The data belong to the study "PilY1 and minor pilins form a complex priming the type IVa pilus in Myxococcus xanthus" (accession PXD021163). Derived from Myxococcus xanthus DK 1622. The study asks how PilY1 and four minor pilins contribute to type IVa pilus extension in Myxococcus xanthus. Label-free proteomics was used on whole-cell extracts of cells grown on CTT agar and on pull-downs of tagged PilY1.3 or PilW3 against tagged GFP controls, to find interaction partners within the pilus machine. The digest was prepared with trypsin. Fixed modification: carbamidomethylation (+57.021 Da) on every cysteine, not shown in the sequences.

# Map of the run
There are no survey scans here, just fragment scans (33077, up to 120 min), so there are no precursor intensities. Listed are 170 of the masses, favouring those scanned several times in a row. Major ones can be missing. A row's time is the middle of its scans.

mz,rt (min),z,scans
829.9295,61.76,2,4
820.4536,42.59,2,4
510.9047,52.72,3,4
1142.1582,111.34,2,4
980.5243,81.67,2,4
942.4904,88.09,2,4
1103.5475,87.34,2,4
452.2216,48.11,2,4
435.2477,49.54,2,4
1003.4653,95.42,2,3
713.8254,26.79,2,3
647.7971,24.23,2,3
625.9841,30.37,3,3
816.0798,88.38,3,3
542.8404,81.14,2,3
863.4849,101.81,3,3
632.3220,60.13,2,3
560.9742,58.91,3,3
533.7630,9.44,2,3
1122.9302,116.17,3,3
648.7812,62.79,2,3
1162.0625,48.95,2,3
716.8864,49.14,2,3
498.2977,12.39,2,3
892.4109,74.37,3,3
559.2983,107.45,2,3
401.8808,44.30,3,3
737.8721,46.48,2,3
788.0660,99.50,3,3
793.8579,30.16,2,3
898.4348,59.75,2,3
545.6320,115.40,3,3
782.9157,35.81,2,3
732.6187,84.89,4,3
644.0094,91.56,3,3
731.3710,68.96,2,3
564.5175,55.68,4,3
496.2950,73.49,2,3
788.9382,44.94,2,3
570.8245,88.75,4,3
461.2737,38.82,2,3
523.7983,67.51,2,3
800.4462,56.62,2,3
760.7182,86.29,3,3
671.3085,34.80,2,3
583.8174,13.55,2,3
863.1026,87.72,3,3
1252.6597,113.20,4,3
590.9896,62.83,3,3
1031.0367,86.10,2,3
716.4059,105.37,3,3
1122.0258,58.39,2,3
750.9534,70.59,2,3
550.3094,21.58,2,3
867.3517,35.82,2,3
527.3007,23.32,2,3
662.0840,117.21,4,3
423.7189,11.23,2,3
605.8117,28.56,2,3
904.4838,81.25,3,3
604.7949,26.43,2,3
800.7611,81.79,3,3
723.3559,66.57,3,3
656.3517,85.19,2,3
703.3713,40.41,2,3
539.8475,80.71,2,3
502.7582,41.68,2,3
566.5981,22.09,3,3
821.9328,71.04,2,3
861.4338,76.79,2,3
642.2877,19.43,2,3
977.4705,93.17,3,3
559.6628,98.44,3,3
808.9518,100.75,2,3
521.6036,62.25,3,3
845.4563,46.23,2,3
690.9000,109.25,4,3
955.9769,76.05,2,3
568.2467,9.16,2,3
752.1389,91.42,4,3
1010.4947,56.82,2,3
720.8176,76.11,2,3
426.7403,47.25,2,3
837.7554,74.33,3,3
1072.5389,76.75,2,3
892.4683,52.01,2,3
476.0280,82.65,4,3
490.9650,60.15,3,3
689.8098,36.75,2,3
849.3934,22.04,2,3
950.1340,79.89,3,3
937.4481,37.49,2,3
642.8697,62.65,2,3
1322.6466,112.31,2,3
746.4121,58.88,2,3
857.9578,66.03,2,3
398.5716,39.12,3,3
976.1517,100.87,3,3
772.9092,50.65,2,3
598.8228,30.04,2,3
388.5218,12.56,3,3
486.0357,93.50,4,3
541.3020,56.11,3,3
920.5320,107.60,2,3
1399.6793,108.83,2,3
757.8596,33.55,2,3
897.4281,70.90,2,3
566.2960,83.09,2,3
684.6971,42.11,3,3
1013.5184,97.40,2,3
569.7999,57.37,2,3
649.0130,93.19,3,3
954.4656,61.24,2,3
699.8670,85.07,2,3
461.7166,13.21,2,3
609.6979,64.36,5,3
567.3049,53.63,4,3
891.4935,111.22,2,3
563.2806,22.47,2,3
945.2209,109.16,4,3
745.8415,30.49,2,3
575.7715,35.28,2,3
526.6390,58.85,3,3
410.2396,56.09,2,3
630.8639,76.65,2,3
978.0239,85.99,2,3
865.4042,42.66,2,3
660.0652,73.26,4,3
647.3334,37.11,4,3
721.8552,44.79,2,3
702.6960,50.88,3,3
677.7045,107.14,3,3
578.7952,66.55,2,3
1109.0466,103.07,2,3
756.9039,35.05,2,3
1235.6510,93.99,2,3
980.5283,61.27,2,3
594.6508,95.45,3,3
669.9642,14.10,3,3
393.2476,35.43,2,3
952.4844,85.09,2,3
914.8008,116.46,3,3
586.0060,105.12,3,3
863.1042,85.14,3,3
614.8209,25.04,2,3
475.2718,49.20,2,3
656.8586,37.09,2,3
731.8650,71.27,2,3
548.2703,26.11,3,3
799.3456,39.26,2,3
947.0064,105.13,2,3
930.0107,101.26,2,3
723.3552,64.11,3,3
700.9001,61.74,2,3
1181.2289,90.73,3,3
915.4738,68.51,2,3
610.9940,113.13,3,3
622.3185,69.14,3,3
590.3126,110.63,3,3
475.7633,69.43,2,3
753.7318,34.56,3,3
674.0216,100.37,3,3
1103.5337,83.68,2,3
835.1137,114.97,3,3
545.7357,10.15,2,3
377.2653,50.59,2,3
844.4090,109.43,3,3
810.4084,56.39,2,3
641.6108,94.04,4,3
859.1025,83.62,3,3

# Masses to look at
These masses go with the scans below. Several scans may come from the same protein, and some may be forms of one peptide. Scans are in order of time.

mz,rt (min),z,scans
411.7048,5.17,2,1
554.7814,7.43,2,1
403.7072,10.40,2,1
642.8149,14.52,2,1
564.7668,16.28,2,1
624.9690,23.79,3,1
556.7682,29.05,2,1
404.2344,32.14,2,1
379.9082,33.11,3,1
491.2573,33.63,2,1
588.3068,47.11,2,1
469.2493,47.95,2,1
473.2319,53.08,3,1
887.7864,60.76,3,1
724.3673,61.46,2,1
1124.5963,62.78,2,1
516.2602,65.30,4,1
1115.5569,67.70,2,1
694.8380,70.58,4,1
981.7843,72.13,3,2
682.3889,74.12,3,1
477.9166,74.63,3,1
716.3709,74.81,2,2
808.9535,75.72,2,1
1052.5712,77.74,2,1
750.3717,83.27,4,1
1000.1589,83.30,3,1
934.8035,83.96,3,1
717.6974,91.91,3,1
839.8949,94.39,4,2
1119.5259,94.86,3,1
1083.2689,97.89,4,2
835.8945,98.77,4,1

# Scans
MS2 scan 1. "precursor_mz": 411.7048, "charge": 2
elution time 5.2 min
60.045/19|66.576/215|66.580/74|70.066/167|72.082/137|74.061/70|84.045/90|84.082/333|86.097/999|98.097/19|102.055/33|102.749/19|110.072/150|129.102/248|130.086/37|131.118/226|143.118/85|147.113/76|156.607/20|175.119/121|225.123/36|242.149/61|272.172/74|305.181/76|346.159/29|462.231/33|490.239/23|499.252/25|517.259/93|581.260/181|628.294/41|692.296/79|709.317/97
Fragment assignments: imm(L/I) at 86.097, imm(K-NH3) at 84.082, y1-H2O at 129.102, y5 at 581.260, y6 at 709.317, y5-CH4SO at 517.259, imm(E-H2O) at 84.045, y6-NH3 at 692.296, y3 at 305.181, y1 at 147.113, b2 at 242.149, y1-NH3 at 130.086, b2-NH3 at 225.123, imm(E) at 102.055, y6-H2O++ at 346.159, imm(S) at 60.045
Candidate: LQEM[+15.9949]SAK
ID confidence: 99%

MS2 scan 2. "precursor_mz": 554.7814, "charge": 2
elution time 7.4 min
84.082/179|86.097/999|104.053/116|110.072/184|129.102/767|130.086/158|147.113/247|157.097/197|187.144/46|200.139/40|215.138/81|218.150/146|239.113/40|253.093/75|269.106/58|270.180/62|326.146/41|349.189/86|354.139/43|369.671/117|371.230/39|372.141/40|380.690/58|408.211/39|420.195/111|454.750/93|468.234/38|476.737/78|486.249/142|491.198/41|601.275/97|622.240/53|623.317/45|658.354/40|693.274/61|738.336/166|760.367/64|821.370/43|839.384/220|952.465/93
Fragment assignments: imm(L/I) at 86.097, a2 at 129.102, y1 at 147.113, y7 at 839.384, b2 at 157.097, imm(H) at 110.072, imm(K-NH3) at 84.082, y6 at 738.336, y1-NH3 at 130.086, y2 at 218.150, y4 at 486.249, y6++ at 369.671, imm(M) at 104.053, y7++ at 420.195, y5 at 601.275, y8 at 952.465, y3 at 349.189, int(IT) at 215.138, y8++ at 476.737, int(HD) at 253.093, b7 at 760.367, b3 at 270.180, int(HM) at 269.106, b7++ at 380.690, int(IT-CO) at 187.144, b6 at 623.317, y7-H2O at 821.370, int(THD) at 354.139, int(THDH) at 491.198, int(TH) at 239.113, y2-H2O at 200.139, b4 at 371.230
Candidate: GVITHDHMAK
ID confidence: 99%

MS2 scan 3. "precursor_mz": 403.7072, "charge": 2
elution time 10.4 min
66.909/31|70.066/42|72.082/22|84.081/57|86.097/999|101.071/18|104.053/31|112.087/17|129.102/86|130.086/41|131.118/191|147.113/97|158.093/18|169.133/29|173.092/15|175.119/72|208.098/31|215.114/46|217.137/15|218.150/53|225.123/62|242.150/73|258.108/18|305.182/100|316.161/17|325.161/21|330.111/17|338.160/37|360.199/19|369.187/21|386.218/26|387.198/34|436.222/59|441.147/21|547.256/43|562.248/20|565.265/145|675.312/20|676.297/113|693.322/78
Relative to scan 1, the neutral mass is about 16.00 Da lighter. Shared peaks include that scan's b2, y1 and y3. Shifted by that mass: scan 1's y5 to 565.265, y6 to 693.322.
Fragment assignments: imm(L/I) at 86.097, y5 at 565.265, y6-NH3 at 676.297, y3 at 305.182, y1 at 147.113, y1-H2O at 129.102, y6 at 693.322, b2 at 242.150, b2-NH3 at 225.123, y4 at 436.222, imm(K-NH3) at 84.081, y2 at 218.150, y5-H2O at 547.256, y1-NH3 at 130.086, y6-H2O++ at 338.160, imm(M) at 104.053, y6-H2O at 675.312, imm(Q) at 101.071, int(QE) at 258.108
Candidate: LQEMSAK
ID confidence: 99%

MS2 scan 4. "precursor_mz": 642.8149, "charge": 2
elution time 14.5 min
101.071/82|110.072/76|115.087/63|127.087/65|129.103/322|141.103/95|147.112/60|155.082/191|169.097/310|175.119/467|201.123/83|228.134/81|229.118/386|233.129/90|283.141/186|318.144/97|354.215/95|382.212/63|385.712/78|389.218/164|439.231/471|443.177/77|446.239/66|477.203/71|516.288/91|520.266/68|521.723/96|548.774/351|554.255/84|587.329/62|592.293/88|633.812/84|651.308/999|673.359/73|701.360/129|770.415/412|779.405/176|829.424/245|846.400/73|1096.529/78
Fragment assignments: y5 at 651.308, y3 at 439.231, y1 at 175.119, y9++ at 548.774, int(GP) at 155.082, y6 at 779.405, int(PYK) at 389.218, int(GPY) at 318.144, y10++ at 592.293, prec-H2O++ at 633.812, y4 at 554.255, y9 at 1096.529, b8 at 846.400, y8++ at 520.266, int(GPYK) at 446.239, int(GP-CO) at 127.087
Candidate: TSGPYKPDTYR
ID confidence: 99%

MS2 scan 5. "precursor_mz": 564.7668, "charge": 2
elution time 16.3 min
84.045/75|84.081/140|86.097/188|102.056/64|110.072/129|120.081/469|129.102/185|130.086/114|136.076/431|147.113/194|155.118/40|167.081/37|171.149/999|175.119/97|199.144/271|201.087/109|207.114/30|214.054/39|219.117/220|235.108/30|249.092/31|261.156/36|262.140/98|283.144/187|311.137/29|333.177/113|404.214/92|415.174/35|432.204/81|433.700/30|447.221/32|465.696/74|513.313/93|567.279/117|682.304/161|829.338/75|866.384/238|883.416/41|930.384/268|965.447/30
Fragment assignments: a2 at 171.149, imm(Y) at 136.076, b2 at 199.144, y8 at 930.384, y8-CH4SO at 866.384, y1 at 147.113, y1-H2O at 129.102, y6 at 682.304, imm(K-NH3) at 84.081, y5 at 567.279, y1-NH3 at 130.086, y3 at 333.177, y2 at 262.140, y4 at 404.214, y7 at 829.338, y8++ at 465.696, y7++ at 415.174, int(TM[+15.9949]) at 249.092, int(YA-CO) at 207.114, y8-CH4SO++ at 433.700, int(YA) at 235.108
Candidate: VVTM[+15.9949]DYAADK
ID confidence: 99%

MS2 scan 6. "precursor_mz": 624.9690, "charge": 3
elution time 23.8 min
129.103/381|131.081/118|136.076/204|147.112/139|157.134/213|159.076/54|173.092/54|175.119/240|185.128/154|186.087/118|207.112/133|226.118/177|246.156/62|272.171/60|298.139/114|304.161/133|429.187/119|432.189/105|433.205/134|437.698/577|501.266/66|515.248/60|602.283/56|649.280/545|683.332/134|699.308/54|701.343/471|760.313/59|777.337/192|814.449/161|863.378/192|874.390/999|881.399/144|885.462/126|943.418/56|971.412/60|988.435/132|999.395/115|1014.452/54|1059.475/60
Fragment assignments: y7 at 874.390, y7++ at 437.698, y5 at 649.280, b7 at 701.343, y1 at 175.119, int(LA-CO) at 157.134, y6 at 777.337, int(PQ) at 226.118, int(LA) at 185.128, y3 at 433.205, b7-H2O at 683.332, y2 at 304.161, y8 at 988.435, b9 at 885.462, y7-NH3++ at 429.187, int(AN) at 186.087, int(AS-CO) at 131.081, y9 at 1059.475, b5 at 515.248, y8-NH3 at 971.412, y6-NH3 at 760.313, b6 at 602.283, a2 at 173.092, int(AS) at 159.076
Candidate: AEKDASVLANPQSEEER
ID confidence: 99%

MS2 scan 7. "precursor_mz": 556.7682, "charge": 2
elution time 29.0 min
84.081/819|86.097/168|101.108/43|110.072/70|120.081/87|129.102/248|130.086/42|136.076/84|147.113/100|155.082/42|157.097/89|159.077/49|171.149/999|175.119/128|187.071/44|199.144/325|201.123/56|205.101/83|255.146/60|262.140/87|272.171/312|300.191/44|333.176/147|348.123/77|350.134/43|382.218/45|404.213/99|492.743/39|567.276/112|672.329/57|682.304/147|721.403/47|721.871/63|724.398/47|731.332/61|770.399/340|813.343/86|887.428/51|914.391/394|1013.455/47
Relative to scan 5, this peptide measures about 16.00 Da lighter. The peaks in common include that scan's b2, y1, y2, y3, y4, y5 and y6. Moved by the same mass: that scan's y7 to 813.343, y8 to 914.391.
Fragment assignments: a2 at 171.149, imm(K-NH3) at 84.081, y8 at 914.391, b2 at 199.144, y1-H2O at 129.102, y6 at 682.304, y3 at 333.176, y5 at 567.276, y1 at 147.113, y4 at 404.213, y2 at 262.140, y7 at 813.343, imm(Y) at 136.076, int(TMD) at 348.123, int(VT) at 201.123, int(AD-CO) at 159.077, y9 at 1013.455, b3 at 300.191, int(AD) at 187.071, imm(K) at 101.108, int(DYA) at 350.134, y1-NH3 at 130.086
Candidate: VVTMDYAADK
ID confidence: 99%

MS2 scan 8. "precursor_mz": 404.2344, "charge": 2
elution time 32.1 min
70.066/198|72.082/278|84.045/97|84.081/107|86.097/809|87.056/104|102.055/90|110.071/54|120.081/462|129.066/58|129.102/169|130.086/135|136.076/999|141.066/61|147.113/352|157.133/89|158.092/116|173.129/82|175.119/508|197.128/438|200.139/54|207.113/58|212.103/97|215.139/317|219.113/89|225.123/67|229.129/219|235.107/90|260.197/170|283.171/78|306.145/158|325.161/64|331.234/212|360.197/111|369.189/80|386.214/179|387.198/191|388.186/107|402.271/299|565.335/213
Fragment assignments: imm(Y) at 136.076, imm(L/I) at 86.097, y1 at 147.113, a2 at 215.139, y4 at 402.271, y5 at 565.335, y3 at 331.234, y2 at 260.197, y1-H2O at 129.102, int(YAA) at 306.145, y1-NH3 at 130.086, b3-H2O at 388.186, imm(K-NH3) at 84.081, imm(E-H2O) at 84.045, a1 at 102.055, int(YA) at 235.107, y5++ at 283.171, b2-H2O at 225.123, int(YA-CO) at 207.113
Candidate: ELYAAIK
ID confidence: 99%

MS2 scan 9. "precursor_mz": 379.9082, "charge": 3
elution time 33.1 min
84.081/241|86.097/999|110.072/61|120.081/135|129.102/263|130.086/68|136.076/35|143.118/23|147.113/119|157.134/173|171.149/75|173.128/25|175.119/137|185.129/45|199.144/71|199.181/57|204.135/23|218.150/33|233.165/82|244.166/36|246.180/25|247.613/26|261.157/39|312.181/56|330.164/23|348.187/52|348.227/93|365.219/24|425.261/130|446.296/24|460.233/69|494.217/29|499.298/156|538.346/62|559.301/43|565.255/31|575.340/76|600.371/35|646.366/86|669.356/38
Fragment assignments: imm(L/I) at 86.097, imm(K-NH3) at 84.081, y1 at 175.119, y3 at 425.261, b7-H2O++ at 348.227, y4 at 538.346, imm(H) at 110.072, y2 at 312.181, b6 at 600.371
Candidate: KLGTSLILHR
ID confidence: 90%

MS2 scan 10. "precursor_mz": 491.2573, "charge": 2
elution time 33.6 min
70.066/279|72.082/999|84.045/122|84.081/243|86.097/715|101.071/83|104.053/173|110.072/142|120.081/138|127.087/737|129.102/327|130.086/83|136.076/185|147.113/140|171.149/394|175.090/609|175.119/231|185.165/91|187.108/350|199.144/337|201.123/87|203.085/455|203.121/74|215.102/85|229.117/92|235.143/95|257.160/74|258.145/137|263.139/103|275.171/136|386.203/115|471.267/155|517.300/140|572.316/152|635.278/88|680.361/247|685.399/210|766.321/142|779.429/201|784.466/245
Fragment assignments: imm(V) at 72.082, imm(L/I) at 86.097, a2 at 175.090, b2 at 203.085, y1-H2O at 129.102, y5 at 680.361, imm(K-NH3) at 84.081, y6 at 779.429, imm(Y) at 136.076, imm(M) at 104.053, y1 at 147.113, y4 at 517.300, y2-NH3 at 258.145, y2 at 275.171, imm(E-H2O) at 84.045, y3-H2O at 386.203, int(VY) at 263.139, int(VY-CO) at 235.143, imm(Q) at 101.071, y1-NH3 at 130.086, y2-H2O at 257.160
Candidate: AMVYLEQK
ID confidence: 99%
Further peaks fit a co-eluting peptide: VVVLTPQAR, 2+, precursor 491.81. Ions: y1 at 175.119, b2 at 199.144, y4 at 471.267, y5 at 572.316, y6 at 685.399, y7 at 784.466

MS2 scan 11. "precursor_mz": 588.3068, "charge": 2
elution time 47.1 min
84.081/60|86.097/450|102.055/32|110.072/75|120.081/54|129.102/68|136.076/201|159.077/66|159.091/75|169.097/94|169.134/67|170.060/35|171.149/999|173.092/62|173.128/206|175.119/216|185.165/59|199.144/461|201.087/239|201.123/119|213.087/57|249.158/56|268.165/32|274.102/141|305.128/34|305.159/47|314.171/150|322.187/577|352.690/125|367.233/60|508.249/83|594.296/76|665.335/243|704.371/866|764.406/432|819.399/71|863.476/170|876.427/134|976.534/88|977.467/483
Fragment assignments: a2 at 171.149, y6 at 704.371, y2 at 322.187, y9 at 977.467, b2 at 199.144, y1 at 175.119, int(VT-CO) at 173.128, int(TGD) at 274.102, y8 at 876.427, y6++ at 352.690, int(VT) at 201.123, y4 at 508.249, y7 at 819.399, int(TG) at 159.077, int(DP) at 213.087, imm(F) at 120.081, y2-NH3 at 305.159, int(PVA) at 268.165
Candidate: VVTGDPVADFR
ID confidence: 99%
Further peaks fit a co-eluting peptide: EALVVASQGFR, 2+, precursor 588.82. Ions: b2 at 201.087, b3 at 314.171, y5 at 594.296, y6 at 665.335, y7 at 764.406, y8 at 863.476

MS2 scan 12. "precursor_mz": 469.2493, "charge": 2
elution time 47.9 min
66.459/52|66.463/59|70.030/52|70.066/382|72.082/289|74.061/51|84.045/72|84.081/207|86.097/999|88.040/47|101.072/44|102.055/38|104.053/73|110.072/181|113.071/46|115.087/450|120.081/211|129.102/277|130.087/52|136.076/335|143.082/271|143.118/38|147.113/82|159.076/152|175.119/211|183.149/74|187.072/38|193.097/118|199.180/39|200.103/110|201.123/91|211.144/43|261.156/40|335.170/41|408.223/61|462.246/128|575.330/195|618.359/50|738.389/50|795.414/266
Fragment assignments: imm(L/I) at 86.097, a2 at 115.087, imm(Y) at 136.076, b2 at 143.082, y6 at 795.414, y1 at 175.119, y4 at 575.330, y3 at 462.246, b3 at 200.103, imm(T) at 74.061, y5 at 738.389
Candidate: AAGYLTWR
ID confidence: 99%

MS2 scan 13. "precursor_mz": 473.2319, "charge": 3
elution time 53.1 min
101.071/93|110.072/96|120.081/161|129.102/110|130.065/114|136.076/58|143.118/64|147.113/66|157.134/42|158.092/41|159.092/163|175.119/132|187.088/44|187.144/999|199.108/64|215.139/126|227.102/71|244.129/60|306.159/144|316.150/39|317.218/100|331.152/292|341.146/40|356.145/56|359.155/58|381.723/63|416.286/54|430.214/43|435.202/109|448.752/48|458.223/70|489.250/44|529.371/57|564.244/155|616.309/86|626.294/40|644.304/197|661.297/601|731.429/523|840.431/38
Fragment assignments: y5 at 661.297, y5++ at 331.152, b5 at 644.304, imm(W) at 159.092, y4 at 564.244, y2 at 306.159, y1 at 175.119, y3 at 435.202, a5 at 616.309, b2-NH3 at 227.102, b4 at 458.223, b2 at 244.129, b3 at 359.155, int(PEE) at 356.145, y1-NH3 at 158.092, b3-H2O at 341.146, b5-H2O at 626.294
Candidate: KDDVWIPEEMR
ID confidence: 99%

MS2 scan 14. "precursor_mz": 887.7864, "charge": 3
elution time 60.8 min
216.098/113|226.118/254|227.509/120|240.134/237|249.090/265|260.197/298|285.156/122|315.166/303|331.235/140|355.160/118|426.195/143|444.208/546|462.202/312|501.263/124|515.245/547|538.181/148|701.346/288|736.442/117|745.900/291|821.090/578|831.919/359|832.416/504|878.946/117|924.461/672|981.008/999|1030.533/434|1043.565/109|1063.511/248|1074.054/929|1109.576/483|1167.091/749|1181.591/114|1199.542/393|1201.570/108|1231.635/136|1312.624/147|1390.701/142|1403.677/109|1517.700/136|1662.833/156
Relative to scan 6, this peptide measures about 788.45 Da heavier. The peaks in common include scan 6's b5 and b7. Moved by the same mass, divided by the ion's charge: that scan's y7 to 1662.833 (y14 here), y7++ to 831.919 (y14++ here).
Fragment assignments: y17++ at 981.008, y19++ at 1074.054, y21++ at 1167.091, y16++ at 924.461, y22+++ at 821.090, b5 at 515.245, b4 at 444.208, y14++ 13C at 832.416, y20++ at 1109.576, y18++ at 1030.533, y14++ at 831.919, int(KDA) at 315.166, y2 at 260.197, b7 at 701.346, int(PQ) at 226.118, y14 at 1662.833, b4-H2O at 426.195, y3 at 331.235, int(QS) at 216.098, b22++ at 1201.570
Candidate: AEKDASVLANPQSEEERELYAAIK
ID confidence: 90%

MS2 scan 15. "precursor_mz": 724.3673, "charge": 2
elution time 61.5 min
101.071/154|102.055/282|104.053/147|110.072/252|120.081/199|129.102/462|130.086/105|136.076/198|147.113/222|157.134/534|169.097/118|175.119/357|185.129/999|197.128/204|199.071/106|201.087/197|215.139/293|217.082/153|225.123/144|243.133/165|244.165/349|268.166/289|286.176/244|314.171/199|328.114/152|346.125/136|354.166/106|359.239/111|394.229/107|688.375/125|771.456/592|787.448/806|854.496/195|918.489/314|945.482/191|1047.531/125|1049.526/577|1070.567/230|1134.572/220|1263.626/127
Fragment assignments: b2 at 185.129, y7 at 787.448, a2 at 157.134, y1 at 175.119, y8 at 918.489, imm(E) at 102.055, a3 at 286.176, y10-CH4SO at 1070.567, y10 at 1134.572, b3 at 314.171, int(AE) at 201.087, y8-CH4SO at 854.496, int(ES) at 217.082, int(ESE-H2O) at 328.114, imm(M) at 104.053, int(ESE) at 346.125, y9 at 1047.531, int(PA) at 169.097, y3 at 359.239, y7++ at 394.229, int(ES-H2O) at 199.071
Candidate: IAESEMPALM[+15.9949]AIR
ID confidence: 90%
Other contenders: IAESEM[+15.9949]PALMAIR 5%

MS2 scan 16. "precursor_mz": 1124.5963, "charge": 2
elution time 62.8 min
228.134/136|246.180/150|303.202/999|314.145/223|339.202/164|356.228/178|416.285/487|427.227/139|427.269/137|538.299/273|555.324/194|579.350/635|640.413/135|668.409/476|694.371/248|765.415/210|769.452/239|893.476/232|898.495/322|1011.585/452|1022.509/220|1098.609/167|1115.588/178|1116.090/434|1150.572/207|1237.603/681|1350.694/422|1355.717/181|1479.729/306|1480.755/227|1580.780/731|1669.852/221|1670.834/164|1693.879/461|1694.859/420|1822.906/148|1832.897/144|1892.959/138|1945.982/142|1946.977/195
Fragment assignments: y3 at 303.202, y14 at 1580.780, y11 at 1237.603, y5 at 579.350, y4 at 416.285, b6 at 668.409, y15 at 1693.879, b9 at 1011.585, prec-NH3++ at 1116.090, y12 at 1350.694, b8 at 898.495, y13 at 1479.729, b5-NH3 at 538.299, y6 at 694.371, b7 at 769.452, y8 at 893.476, int(NAQ) at 314.145, b15 at 1669.852, y9 at 1022.509, y7 at 765.415, y10 at 1150.572, b17 13C at 1946.977, b5 at 555.324, b12 at 1355.717, prec-H2O++ at 1115.588, b3 at 356.228, b10 at 1098.609, b3-NH3 at 339.202, y2 at 246.180, b16 at 1832.897, b17 at 1945.982, int(LNAQ) at 427.227, y17 at 1892.959, b4 at 427.269, int(LN) at 228.134, a6 at 640.413
Candidate: KLNAQLTELSQEQADYIGVK
ID confidence: 99%

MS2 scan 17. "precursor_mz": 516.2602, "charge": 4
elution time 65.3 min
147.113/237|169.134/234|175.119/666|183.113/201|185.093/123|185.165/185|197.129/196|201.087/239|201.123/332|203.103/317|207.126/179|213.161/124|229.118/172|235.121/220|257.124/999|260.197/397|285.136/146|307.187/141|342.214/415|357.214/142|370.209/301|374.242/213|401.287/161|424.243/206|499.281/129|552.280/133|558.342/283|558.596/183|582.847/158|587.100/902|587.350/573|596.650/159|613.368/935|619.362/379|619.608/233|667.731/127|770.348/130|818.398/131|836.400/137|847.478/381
Fragment assignments: y5 at 613.368, y1 at 175.119, y7 at 847.478, y7++ at 424.243, y3 at 401.287, y5++ at 307.187
Candidate: SGMAEVFHEAGVPHPDLIR
ID confidence: 60%

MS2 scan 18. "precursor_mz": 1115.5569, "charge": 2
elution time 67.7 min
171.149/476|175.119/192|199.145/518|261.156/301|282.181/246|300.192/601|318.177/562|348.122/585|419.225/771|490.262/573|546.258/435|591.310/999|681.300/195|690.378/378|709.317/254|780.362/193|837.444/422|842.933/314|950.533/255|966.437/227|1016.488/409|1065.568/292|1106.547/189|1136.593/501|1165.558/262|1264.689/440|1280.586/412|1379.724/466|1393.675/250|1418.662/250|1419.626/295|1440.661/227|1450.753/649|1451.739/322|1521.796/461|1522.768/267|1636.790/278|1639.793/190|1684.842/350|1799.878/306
Relative to scan 7, the neutral mass is about 1117.58 Da heavier. Shared peaks include that scan's b2 and b3. Shifted by that mass: scan 7's y1 to 1264.689 (y12 here), y2 to 1379.724 (y13 here), y3 to 1450.753 (y14 here), y4 to 1521.796 (y15 here), y5 to 1684.842 (y16 here).
Fragment assignments: y6 at 591.310, y4 at 419.225, y14 at 1450.753, b3 at 300.192, int(TMD) at 348.122, y5 at 490.262, y3 at 318.177, b2 at 199.145, y11 at 1136.593, a2 at 171.149, y13 at 1379.724, y15 at 1521.796, y12 at 1264.689, b5 at 546.258, y8 at 837.444, b12 at 1280.586, y19++ at 1016.488, y7 at 690.378, y16 at 1684.842, y16++ at 842.933, y17 at 1799.878, y2 at 261.156, y10 at 1065.568, b11 at 1165.558, y9 at 950.533, b6 at 709.317, b13 at 1393.675, b3-H2O at 282.181, b9 at 966.437, b7 at 780.362, b15 at 1639.793, prec-H2O++ at 1106.547
Candidate: VVTMDYAADKADIFVTATGNK
ID confidence: 99%

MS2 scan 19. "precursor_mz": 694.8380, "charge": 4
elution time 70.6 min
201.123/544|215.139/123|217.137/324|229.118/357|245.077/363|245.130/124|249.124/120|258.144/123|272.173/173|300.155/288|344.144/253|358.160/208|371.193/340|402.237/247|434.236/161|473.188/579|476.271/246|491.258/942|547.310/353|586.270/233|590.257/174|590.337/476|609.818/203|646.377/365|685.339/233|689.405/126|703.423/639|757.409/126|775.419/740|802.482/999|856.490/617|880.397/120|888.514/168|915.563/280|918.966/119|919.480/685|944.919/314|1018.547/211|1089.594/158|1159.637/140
Fragment assignments: y7 at 775.419, y6 at 646.377, y5 at 547.310, b16++ at 944.919, int(EVA) at 300.155, y4 at 476.271, b6-H2O at 685.339, b5 at 590.257, y7-H2O at 757.409, y2-H2O at 258.144, b15++ at 880.397
Candidate: M[+15.9949]KDQAIVCNIGHFDNEIEVASLEK
ID confidence: 90%

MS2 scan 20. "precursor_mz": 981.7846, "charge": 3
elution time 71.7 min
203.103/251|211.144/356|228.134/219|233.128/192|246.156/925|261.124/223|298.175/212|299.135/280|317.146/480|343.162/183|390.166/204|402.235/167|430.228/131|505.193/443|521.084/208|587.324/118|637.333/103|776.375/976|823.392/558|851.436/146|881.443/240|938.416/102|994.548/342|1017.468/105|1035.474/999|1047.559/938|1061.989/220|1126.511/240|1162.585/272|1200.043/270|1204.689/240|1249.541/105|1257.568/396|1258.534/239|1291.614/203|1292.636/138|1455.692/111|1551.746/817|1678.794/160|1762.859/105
Fragment assignments: y9 at 1035.474, y2 at 246.156, y7 at 823.392, b3 at 317.146, y22++ at 1257.568, b3-H2O at 299.135, y21++ at 1200.043, b2 at 203.103, y20++ at 1126.511, y19++ at 1061.989, int(NI) at 228.134, int(NID) at 343.162, a4 at 402.235, y15 at 1678.794, b4 at 430.228, y9-H2O at 1017.468, y5 at 637.333, y8 at 938.416
Candidate: TTNIDFEDDTIEGDLTKPDGEYIDAR
ID confidence: 90%

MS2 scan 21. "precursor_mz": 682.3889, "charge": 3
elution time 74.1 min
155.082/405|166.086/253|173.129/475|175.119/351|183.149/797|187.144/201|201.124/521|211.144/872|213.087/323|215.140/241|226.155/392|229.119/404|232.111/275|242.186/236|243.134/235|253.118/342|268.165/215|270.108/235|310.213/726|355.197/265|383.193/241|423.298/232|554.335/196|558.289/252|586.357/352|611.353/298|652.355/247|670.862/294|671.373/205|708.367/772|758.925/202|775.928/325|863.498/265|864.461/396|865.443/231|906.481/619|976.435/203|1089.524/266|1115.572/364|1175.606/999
Fragment assignments: y12 at 1175.606, y7 at 708.367, int(PLV) at 310.213, y9 at 864.461, b6-H2O at 611.353, y17++ at 863.498, y13++ at 652.355, int(PLVL) at 423.298
Candidate: VGYPLVLKPDVGVGAANTFK
ID confidence: 90%

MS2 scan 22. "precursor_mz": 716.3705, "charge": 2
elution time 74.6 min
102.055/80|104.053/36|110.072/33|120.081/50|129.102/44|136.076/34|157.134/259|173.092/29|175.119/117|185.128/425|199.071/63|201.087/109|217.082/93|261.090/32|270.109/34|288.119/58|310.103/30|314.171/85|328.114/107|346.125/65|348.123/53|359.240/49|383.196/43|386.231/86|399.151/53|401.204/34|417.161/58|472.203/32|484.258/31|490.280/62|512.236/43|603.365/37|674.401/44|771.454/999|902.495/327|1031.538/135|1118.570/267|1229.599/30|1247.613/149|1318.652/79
Compared with scan 15, the neutral mass is about 15.99 Da lighter. Recurring here: scan 15's b2, b3, y1 and y3. Shifted by that mass, divided by the ion's charge: scan 15's y7 to 771.454, y7++ to 386.231, y8 to 902.495, y9 to 1031.538, y10 to 1118.570.
Fragment assignments: y7 at 771.454, b2 at 185.128, y8 at 902.495, y10 at 1118.570, a2 at 157.134, y11 at 1247.613, y9 at 1031.538, y1 at 175.119, int(AE) at 201.087, int(ESE-H2O) at 328.114, int(ES) at 217.082, y7++ at 386.231, b3 at 314.171, imm(E) at 102.055, y12 at 1318.652, int(ESE) at 346.125, int(ES-H2O) at 199.071, y4 at 490.280, int(AESE) at 417.161, int(AES) at 288.119, int(SEM) at 348.123, y3 at 359.240, y6 at 674.401, b4-H2O at 383.196, b5-H2O at 512.236, y5 at 603.365, imm(M) at 104.053, int(AES-H2O) at 270.109, b4 at 401.204, int(EM) at 261.090, int(PALMA) at 484.258, y11-H2O at 1229.599, int(AE-CO) at 173.092
Candidate: IAESEMPALMAIR
ID confidence: 99%

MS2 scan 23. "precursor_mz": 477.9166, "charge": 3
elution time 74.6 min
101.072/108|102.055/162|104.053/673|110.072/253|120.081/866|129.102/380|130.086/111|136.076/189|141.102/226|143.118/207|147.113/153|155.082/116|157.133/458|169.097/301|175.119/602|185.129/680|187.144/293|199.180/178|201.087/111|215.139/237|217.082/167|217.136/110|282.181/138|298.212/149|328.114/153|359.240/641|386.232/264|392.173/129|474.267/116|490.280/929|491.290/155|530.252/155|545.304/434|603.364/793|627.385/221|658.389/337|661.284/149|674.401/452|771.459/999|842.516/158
Same neutral mass as scan 22, in a different charge state and at about the same time. Shared peaks include that scan's b2, y1, y3, y4, y5, y6, y7 and y7++.
Fragment assignments: y7 at 771.459, y4 at 490.280, y5 at 603.364, b2 at 185.129, imm(M) at 104.053, y3 at 359.240, y1 at 175.119, a2 at 157.133, y6 at 674.401, int(PA) at 169.097, y7++ at 386.232, int(PA-CO) at 141.102, int(ES) at 217.082, imm(E) at 102.055, b6 at 661.284, int(PAL) at 282.181, int(AE) at 201.087
Candidate: IAESEMPALMAIR
ID confidence: 99%

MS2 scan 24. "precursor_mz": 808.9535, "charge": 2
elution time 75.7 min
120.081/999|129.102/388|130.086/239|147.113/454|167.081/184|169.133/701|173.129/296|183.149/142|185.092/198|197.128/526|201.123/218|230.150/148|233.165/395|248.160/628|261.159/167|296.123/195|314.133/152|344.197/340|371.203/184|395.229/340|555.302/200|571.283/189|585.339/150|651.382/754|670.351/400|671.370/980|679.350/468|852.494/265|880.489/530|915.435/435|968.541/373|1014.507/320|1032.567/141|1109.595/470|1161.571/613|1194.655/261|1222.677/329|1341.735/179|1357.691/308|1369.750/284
Fragment assignments: imm(F) at 120.081, y11++ at 651.382, y2 at 248.160, b10 at 1109.595, y1 at 147.113, y1-H2O at 129.102, y3 at 395.229, b11 at 1222.677, a2 at 173.129, b12 at 1369.750, y1-NH3 at 130.086, b2 at 201.123, b10++ at 555.302, b5 at 585.339, y2-H2O at 230.150, y9 at 1032.567
Candidate: TVDLRPLEANLFTK
ID confidence: 99%
Further peaks fit a co-eluting peptide: FIPVFVTENMVGHK, 2+, precursor 809.42. Ions: b2 at 261.159, y8 at 915.435, y9 at 1014.507, y10 at 1161.571, y12 at 1357.691

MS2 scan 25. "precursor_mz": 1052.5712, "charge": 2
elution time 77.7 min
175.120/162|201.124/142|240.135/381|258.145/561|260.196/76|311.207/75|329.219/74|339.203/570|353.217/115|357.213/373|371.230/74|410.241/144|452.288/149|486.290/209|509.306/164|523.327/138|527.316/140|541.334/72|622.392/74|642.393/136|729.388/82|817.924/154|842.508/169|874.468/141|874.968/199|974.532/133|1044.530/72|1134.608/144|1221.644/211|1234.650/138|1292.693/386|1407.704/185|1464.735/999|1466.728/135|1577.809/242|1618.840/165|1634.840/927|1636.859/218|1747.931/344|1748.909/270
Fragment assignments: y13 at 1464.735, y15 at 1634.840, b4-H2O at 339.203, b3 at 258.145, y11 at 1292.693, b3-H2O at 240.135, b4 at 357.213, y16 at 1747.931, y14 at 1577.809, y10 at 1221.644, y4 at 486.290, y16++ 13C at 874.968, y12 at 1407.704, y7 at 842.508, b16 at 1618.840, b6-H2O at 509.306, y15++ at 817.924, b5-H2O at 452.288, y9 at 1134.608, int(VT) at 201.124, y16++ at 874.468, b6 at 527.316, y5 at 642.393, y18++ at 974.532, y2 at 260.196, y3-H2O at 371.230, a4 at 329.219, b7-H2O at 622.392
Candidate: GVTVLGIGDASYESLRPELK
ID confidence: 99%

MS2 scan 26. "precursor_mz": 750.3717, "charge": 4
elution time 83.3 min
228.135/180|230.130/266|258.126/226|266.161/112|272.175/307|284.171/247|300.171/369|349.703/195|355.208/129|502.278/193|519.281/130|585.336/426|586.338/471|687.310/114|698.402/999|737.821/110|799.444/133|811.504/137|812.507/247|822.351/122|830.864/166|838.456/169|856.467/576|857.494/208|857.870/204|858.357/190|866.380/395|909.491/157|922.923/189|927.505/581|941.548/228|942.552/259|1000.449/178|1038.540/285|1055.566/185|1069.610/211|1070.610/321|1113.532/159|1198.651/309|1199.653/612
Fragment assignments: y6 at 698.402, y9 at 927.505, y8 at 856.467, b16++ at 866.380, y10-NH3 at 1038.540, a2 at 230.130, y2 at 284.171, b2 at 258.126, b16-NH3++ at 857.870, y6++ at 349.703, y4 at 502.278, b17++ at 922.923, y10 at 1055.566, int(NI) at 228.135, y8-H2O at 838.456, b15++ at 830.864, y9-H2O at 909.491, y7 at 799.444, y10-H2O++ at 519.281, y3 at 355.208, b15-NH3++ at 822.351, y2-H2O at 266.161
Candidate: WASCNIFSTQDHAAAALVQAGTPVFAHK
ID confidence: 90%

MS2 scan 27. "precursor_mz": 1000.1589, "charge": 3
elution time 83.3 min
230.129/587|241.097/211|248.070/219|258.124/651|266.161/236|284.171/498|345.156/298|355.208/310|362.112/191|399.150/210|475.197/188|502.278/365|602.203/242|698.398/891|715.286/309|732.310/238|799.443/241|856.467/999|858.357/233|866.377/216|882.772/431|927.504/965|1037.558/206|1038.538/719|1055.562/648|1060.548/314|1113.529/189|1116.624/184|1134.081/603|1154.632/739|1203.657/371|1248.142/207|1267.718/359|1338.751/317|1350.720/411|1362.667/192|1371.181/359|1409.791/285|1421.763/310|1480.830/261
The same neutral mass as scan 26, at another charge and at about the same time. The peaks in common include that scan's y2, y3, y4, y6, y7, y8, y9 and y10.
Fragment assignments: y8 at 856.467, y9 at 927.504, y6 at 698.398, y11 at 1154.632, y10-NH3 at 1038.538, b2 at 258.124, y10 at 1055.562, y22++ at 1134.081, a2 at 230.129, y2 at 284.171, y4 at 502.278, y26++ at 1371.181, y12 at 1267.718, y13 at 1338.751, y21++ at 1060.548, y3 at 355.208, b6-NH3 at 715.286, b3 at 345.156, y14 at 1409.791, y15 at 1480.830, b5-NH3 at 602.203, y7 at 799.443, b6 at 732.310, y2-H2O at 266.161, int(SC) at 248.070, b16++ at 866.377, y10-H2O at 1037.558, y26-NH3++ at 1362.667, int(SCN) at 362.112, int(SCNI) at 475.197
Candidate: WASCNIFSTQDHAAAALVQAGTPVFAHK
ID confidence: 99%

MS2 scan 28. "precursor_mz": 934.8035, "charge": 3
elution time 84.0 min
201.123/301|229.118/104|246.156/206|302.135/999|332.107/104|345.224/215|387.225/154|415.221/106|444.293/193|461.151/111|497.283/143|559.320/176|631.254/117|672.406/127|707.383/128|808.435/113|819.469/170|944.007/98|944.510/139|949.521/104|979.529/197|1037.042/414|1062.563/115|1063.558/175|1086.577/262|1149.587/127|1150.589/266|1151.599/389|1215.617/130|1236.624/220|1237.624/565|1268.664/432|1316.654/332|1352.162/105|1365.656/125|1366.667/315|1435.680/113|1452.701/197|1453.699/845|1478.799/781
Fragment assignments: y13 at 1478.799, y11 at 1268.664, y19++ at 1037.042, y24++ at 1316.654, y20++ at 1086.577, y18++ at 979.529, y17++ 13C at 944.510, y22++ at 1215.617, y6 at 707.383, b6 at 631.254, y14++ at 808.435, int(SDEE) at 461.151, y25++ at 1352.162, int(SDE) at 332.107, y17++ at 944.007
Candidate: VASDEEVDAALSHPLPTTYVAQSFVR
ID confidence: 90%
Further peaks fit a co-eluting peptide: SVDISESSNEFLDVVAR, 2+, precursor 933.95. Ions: y2 at 246.156, b3 at 302.135, y3 at 345.224, b4 at 415.221, y4 at 444.293, y5 at 559.320, y6 at 672.406, y7 at 819.469, y9 at 1062.563, y10 at 1149.587, y11 at 1236.624, y12 at 1365.656, y13 at 1452.701

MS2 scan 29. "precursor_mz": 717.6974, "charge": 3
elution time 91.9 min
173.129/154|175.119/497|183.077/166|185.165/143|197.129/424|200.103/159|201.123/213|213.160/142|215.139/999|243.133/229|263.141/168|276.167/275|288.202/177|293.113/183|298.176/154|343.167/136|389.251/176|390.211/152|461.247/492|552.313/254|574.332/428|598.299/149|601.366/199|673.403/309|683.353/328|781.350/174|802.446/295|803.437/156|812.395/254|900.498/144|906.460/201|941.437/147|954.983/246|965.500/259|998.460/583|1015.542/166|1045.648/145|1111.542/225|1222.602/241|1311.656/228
Fragment assignments: a2 at 215.139, y8 at 998.460, y1 at 175.119, y5 at 683.353, y2 at 276.167, y4 at 552.313, y6 at 812.395, y16++ at 954.983, b2 at 243.133, y11 at 1311.656, y9 at 1111.542, int(SI) at 201.123, y15++ at 906.460, y3 at 389.251, int(SI-CO) at 173.129, int(LPS) at 298.176, int(PSIYH) at 598.299, y7 at 941.437
Candidate: ELPSIYHSLLGEEMYLTR
ID confidence: 99%

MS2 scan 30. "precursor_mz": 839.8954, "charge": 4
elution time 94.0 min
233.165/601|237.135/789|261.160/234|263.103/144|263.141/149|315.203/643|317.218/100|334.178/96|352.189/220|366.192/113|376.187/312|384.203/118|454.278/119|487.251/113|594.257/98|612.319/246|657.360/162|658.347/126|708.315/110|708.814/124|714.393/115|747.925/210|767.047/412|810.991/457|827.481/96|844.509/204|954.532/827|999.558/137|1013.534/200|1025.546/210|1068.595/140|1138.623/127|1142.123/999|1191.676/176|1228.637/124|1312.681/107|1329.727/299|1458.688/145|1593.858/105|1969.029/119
Fragment assignments: a2 at 233.165, b3 at 376.187, b2 at 261.160, y14 at 1458.688, y9 at 999.558, y12 at 1228.637, y4 at 454.278, y6 at 714.393, y3 at 317.218, y7 at 827.481
Candidate: IFDFGPAGSDHEGPNMILDDGGDATLLM[+15.9949]HLGK
ID confidence: 90%

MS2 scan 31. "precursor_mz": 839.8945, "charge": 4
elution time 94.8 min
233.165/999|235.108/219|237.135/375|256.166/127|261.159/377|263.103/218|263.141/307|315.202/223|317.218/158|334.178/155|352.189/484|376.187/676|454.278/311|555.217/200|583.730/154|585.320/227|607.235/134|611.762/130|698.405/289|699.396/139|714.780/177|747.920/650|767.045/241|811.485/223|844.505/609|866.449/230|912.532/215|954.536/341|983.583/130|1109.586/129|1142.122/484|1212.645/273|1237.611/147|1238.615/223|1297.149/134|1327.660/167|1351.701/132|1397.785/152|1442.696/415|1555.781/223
The same precursor as scan 30. A modification may sit on another residue here, which would move the fragments between the two sites. Shared peaks include that scan's b2, b3, y3 and y4.
Fragment assignments: a2 at 233.165, b3 at 376.187, y14 at 1442.696, b2 at 261.159, y4 at 454.278, y6 at 698.405, y12 at 1212.645, y5 at 585.320, y15 at 1555.781, y7 at 811.485, int(FD-CO) at 235.108, int(FD) at 263.103, y8 at 912.532, y13 at 1327.660, y3 at 317.218, y9 at 983.583
Candidate: IFDFGPAGSDHEGPNM[+15.9949]ILDDGGDATLLMHLGK
ID confidence: 90%

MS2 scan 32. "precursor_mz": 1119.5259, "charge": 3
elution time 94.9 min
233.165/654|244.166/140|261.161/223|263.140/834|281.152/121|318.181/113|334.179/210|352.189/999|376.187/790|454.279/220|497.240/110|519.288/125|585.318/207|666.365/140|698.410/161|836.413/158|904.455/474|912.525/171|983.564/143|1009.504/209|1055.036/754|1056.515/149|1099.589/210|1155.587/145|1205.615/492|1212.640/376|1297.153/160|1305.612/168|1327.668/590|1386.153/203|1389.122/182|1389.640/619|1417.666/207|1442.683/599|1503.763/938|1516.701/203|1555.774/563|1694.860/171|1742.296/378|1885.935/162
The same neutral mass as scan 30, at another charge. A modification may sit on another residue here, which would move the fragments between the two sites. Shared peaks include scan 30's b2, b3 and y4.
Fragment assignments: b3 at 376.187, a2 at 233.165, y14 at 1442.683, y13 at 1327.668, y15 at 1555.774, y12 at 1212.640, b2 at 261.161, y4 at 454.279, y5 at 585.318, y28++ at 1417.666, y27++ at 1389.122, y8 at 912.525, y6 at 698.410, y9 at 983.564
Candidate: IFDFGPAGSDHEGPNM[+15.9949]ILDDGGDATLLMHLGK
ID confidence: 90%

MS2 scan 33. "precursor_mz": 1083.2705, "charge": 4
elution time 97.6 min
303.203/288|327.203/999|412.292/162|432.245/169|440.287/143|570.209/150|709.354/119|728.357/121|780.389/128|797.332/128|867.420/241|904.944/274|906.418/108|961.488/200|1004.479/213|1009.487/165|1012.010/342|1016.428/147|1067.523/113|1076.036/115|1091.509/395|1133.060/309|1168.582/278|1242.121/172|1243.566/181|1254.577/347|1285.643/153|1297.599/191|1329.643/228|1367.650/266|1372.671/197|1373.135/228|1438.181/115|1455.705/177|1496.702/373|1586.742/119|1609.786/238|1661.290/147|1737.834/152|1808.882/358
Fragment assignments: b3 at 327.203, y10 at 1091.509, y13 at 1496.702, y16 at 1808.882, y11 at 1254.577, y18++ at 1012.010, y20++ at 1133.060, y3 at 303.203, y21++ at 1168.582, y16++ at 904.944, y12 at 1367.650, y8 at 867.420, y14 at 1609.786, y9 at 1004.479, y17++ at 961.488, y25++ at 1372.671, y36+++ at 1297.599, b14 at 1455.705, y22++ at 1242.121, y4 at 432.245, b10 at 1009.487, a4 at 412.292, y15 at 1737.834, y30++ at 1661.290, b4 at 440.287, y7 at 780.389, b14++ at 728.357, b15 at 1586.742, y6 at 709.354, y26++ at 1438.181, y19++ at 1076.036, y19-NH3++ at 1067.523
Candidate: LVNLGCGTGHPSYVMSSSFANQTIAQIELYSHSANYEVGK
ID confidence: 99%

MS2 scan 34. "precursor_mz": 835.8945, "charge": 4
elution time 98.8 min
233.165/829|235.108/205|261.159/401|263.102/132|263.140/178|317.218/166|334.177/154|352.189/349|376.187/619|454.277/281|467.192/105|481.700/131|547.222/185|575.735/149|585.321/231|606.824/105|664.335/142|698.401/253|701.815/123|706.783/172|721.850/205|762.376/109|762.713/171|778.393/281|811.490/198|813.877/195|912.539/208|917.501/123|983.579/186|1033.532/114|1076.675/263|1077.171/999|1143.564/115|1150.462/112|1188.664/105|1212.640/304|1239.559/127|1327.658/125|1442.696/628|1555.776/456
Against scan 31, the neutral mass is about 16.00 Da lighter. Shared peaks include that scan's y6, y7, y8, y9, y12, y13, y14 and y15.
Fragment assignments: a2 at 233.165, y14 at 1442.696, b3 at 376.187, y15 at 1555.776, b2 at 261.159, y12 at 1212.640, y15++ at 778.393, y4 at 454.277, y6 at 698.401, y5 at 585.321, y8 at 912.539, y14++ at 721.850, int(FD-CO) at 235.108, y7 at 811.490, y9 at 983.579, y3 at 317.218, y13++ at 664.335, int(FD) at 263.102, y13 at 1327.658, int(FDFG) at 467.192, y12++ at 606.824
Candidate: IFDFGPAGSDHEGPNMILDDGGDATLLMHLGK
ID confidence: 90%

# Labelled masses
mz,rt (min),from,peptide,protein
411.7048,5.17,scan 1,LQEM[+15.9949]SAK,ahcY
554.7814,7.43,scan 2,GVITHDHMAK,ahcY
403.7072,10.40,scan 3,LQEMSAK,ahcY
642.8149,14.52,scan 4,TSGPYKPDTYR,ahcY
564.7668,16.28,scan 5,VVTM[+15.9949]DYAADK,ahcY
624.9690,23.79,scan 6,AEKDASVLANPQSEEER,ahcY
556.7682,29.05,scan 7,VVTMDYAADK,ahcY
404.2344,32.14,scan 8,ELYAAIK,ahcY
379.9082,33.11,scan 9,KLGTSLILHR,ATP-grasp domain-containing protein (Q1DEU0)
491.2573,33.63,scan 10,AMVYLEQK,Uncharacterized protein TP-0789 domain-containing protein (Q1D9M6)
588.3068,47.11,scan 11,VVTGDPVADFR,ATP-grasp domain-containing protein (Q1DEU0)
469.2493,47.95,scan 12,AAGYLTWR,ATP-grasp domain-containing protein (Q1DEU0)
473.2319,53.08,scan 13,KDDVWIPEEMR,Uncharacterized protein TP-0789 domain-containing protein (Q1D9M6)
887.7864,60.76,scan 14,AEKDASVLANPQSEEERELYAAIK,ahcY
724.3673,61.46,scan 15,IAESEMPALM[+15.9949]AIR (site uncertain),ahcY
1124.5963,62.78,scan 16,KLNAQLTELSQEQADYIGVK,ahcY
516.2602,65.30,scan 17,SGMAEVFHEAGVPHPDLIR (uncertain),"ATP-grasp domain-containing protein (Q1DEU0), if the peptide is right"
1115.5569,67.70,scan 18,VVTMDYAADKADIFVTATGNK,ahcY
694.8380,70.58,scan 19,M[+15.9949]KDQAIVCNIGHFDNEIEVASLEK,ahcY
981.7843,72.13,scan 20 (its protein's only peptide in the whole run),TTNIDFEDDTIEGDLTKPDGEYIDAR,Adventurous gliding motility protein CglF (Q1D2U7) (rests on one peptide)
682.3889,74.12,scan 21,VGYPLVLKPDVGVGAANTFK,ATP-grasp domain-containing protein (Q1DEU0)
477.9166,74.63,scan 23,IAESEMPALMAIR,ahcY
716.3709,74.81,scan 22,IAESEMPALMAIR,ahcY
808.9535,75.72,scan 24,TVDLRPLEANLFTK,Uncharacterized protein TP-0789 domain-containing protein (Q1D9M6)
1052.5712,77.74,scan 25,GVTVLGIGDASYESLRPELK,ATP-grasp domain-containing protein (Q1DEU0)
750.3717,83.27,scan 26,WASCNIFSTQDHAAAALVQAGTPVFAHK,ahcY
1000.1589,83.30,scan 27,WASCNIFSTQDHAAAALVQAGTPVFAHK,ahcY
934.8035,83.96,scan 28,VASDEEVDAALSHPLPTTYVAQSFVR,ATP-grasp domain-containing protein (Q1DEU0)
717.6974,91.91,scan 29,ELPSIYHSLLGEEMYLTR,ATP-grasp domain-containing protein (Q1DEU0)
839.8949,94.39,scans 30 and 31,IFDFGPAGSDHEGPNMILDDGGDATLLM[+15.9949]HLGK,ahcY
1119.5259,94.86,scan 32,IFDFGPAGSDHEGPNM[+15.9949]ILDDGGDATLLMHLGK,ahcY
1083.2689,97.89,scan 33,LVNLGCGTGHPSYVMSSSFANQTIAQIELYSHSANYEVGK,ahcY
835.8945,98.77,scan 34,IFDFGPAGSDHEGPNMILDDGGDATLLMHLGK,ahcY

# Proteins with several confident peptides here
- Scans 1, 2, 3, 4, 5, 6, 7, 8, 14, 15, 16, 18, 19, 22, 23, 26, 27, 30, 31, 32, 33 and 34: 14 peptides of Adenosylhomocysteinase (ahcY, Q1CY84). These scans cover residues 29-41, 81-108, 122-153, 155-178, 209-215, 304-358, 387-426 and 445-475 of its 476 residues.
- Scans 9, 11, 12, 21, 25, 28 and 29: 7 peptides of ATP-grasp domain-containing protein (MXAN_0564, Q1DEU0). These scans cover residues 30-49, 70-77, 151-196, 309-319 and 347-374 of its 392 residues. Scan 17 may belong here too.
- Scans 10, 13 and 24: 3 peptides of Uncharacterized protein TP-0789 domain-containing protein (MXAN_2427, Q1D9M6). These scans cover residues 49-56, 212-222 and 239-252 of its 260 residues.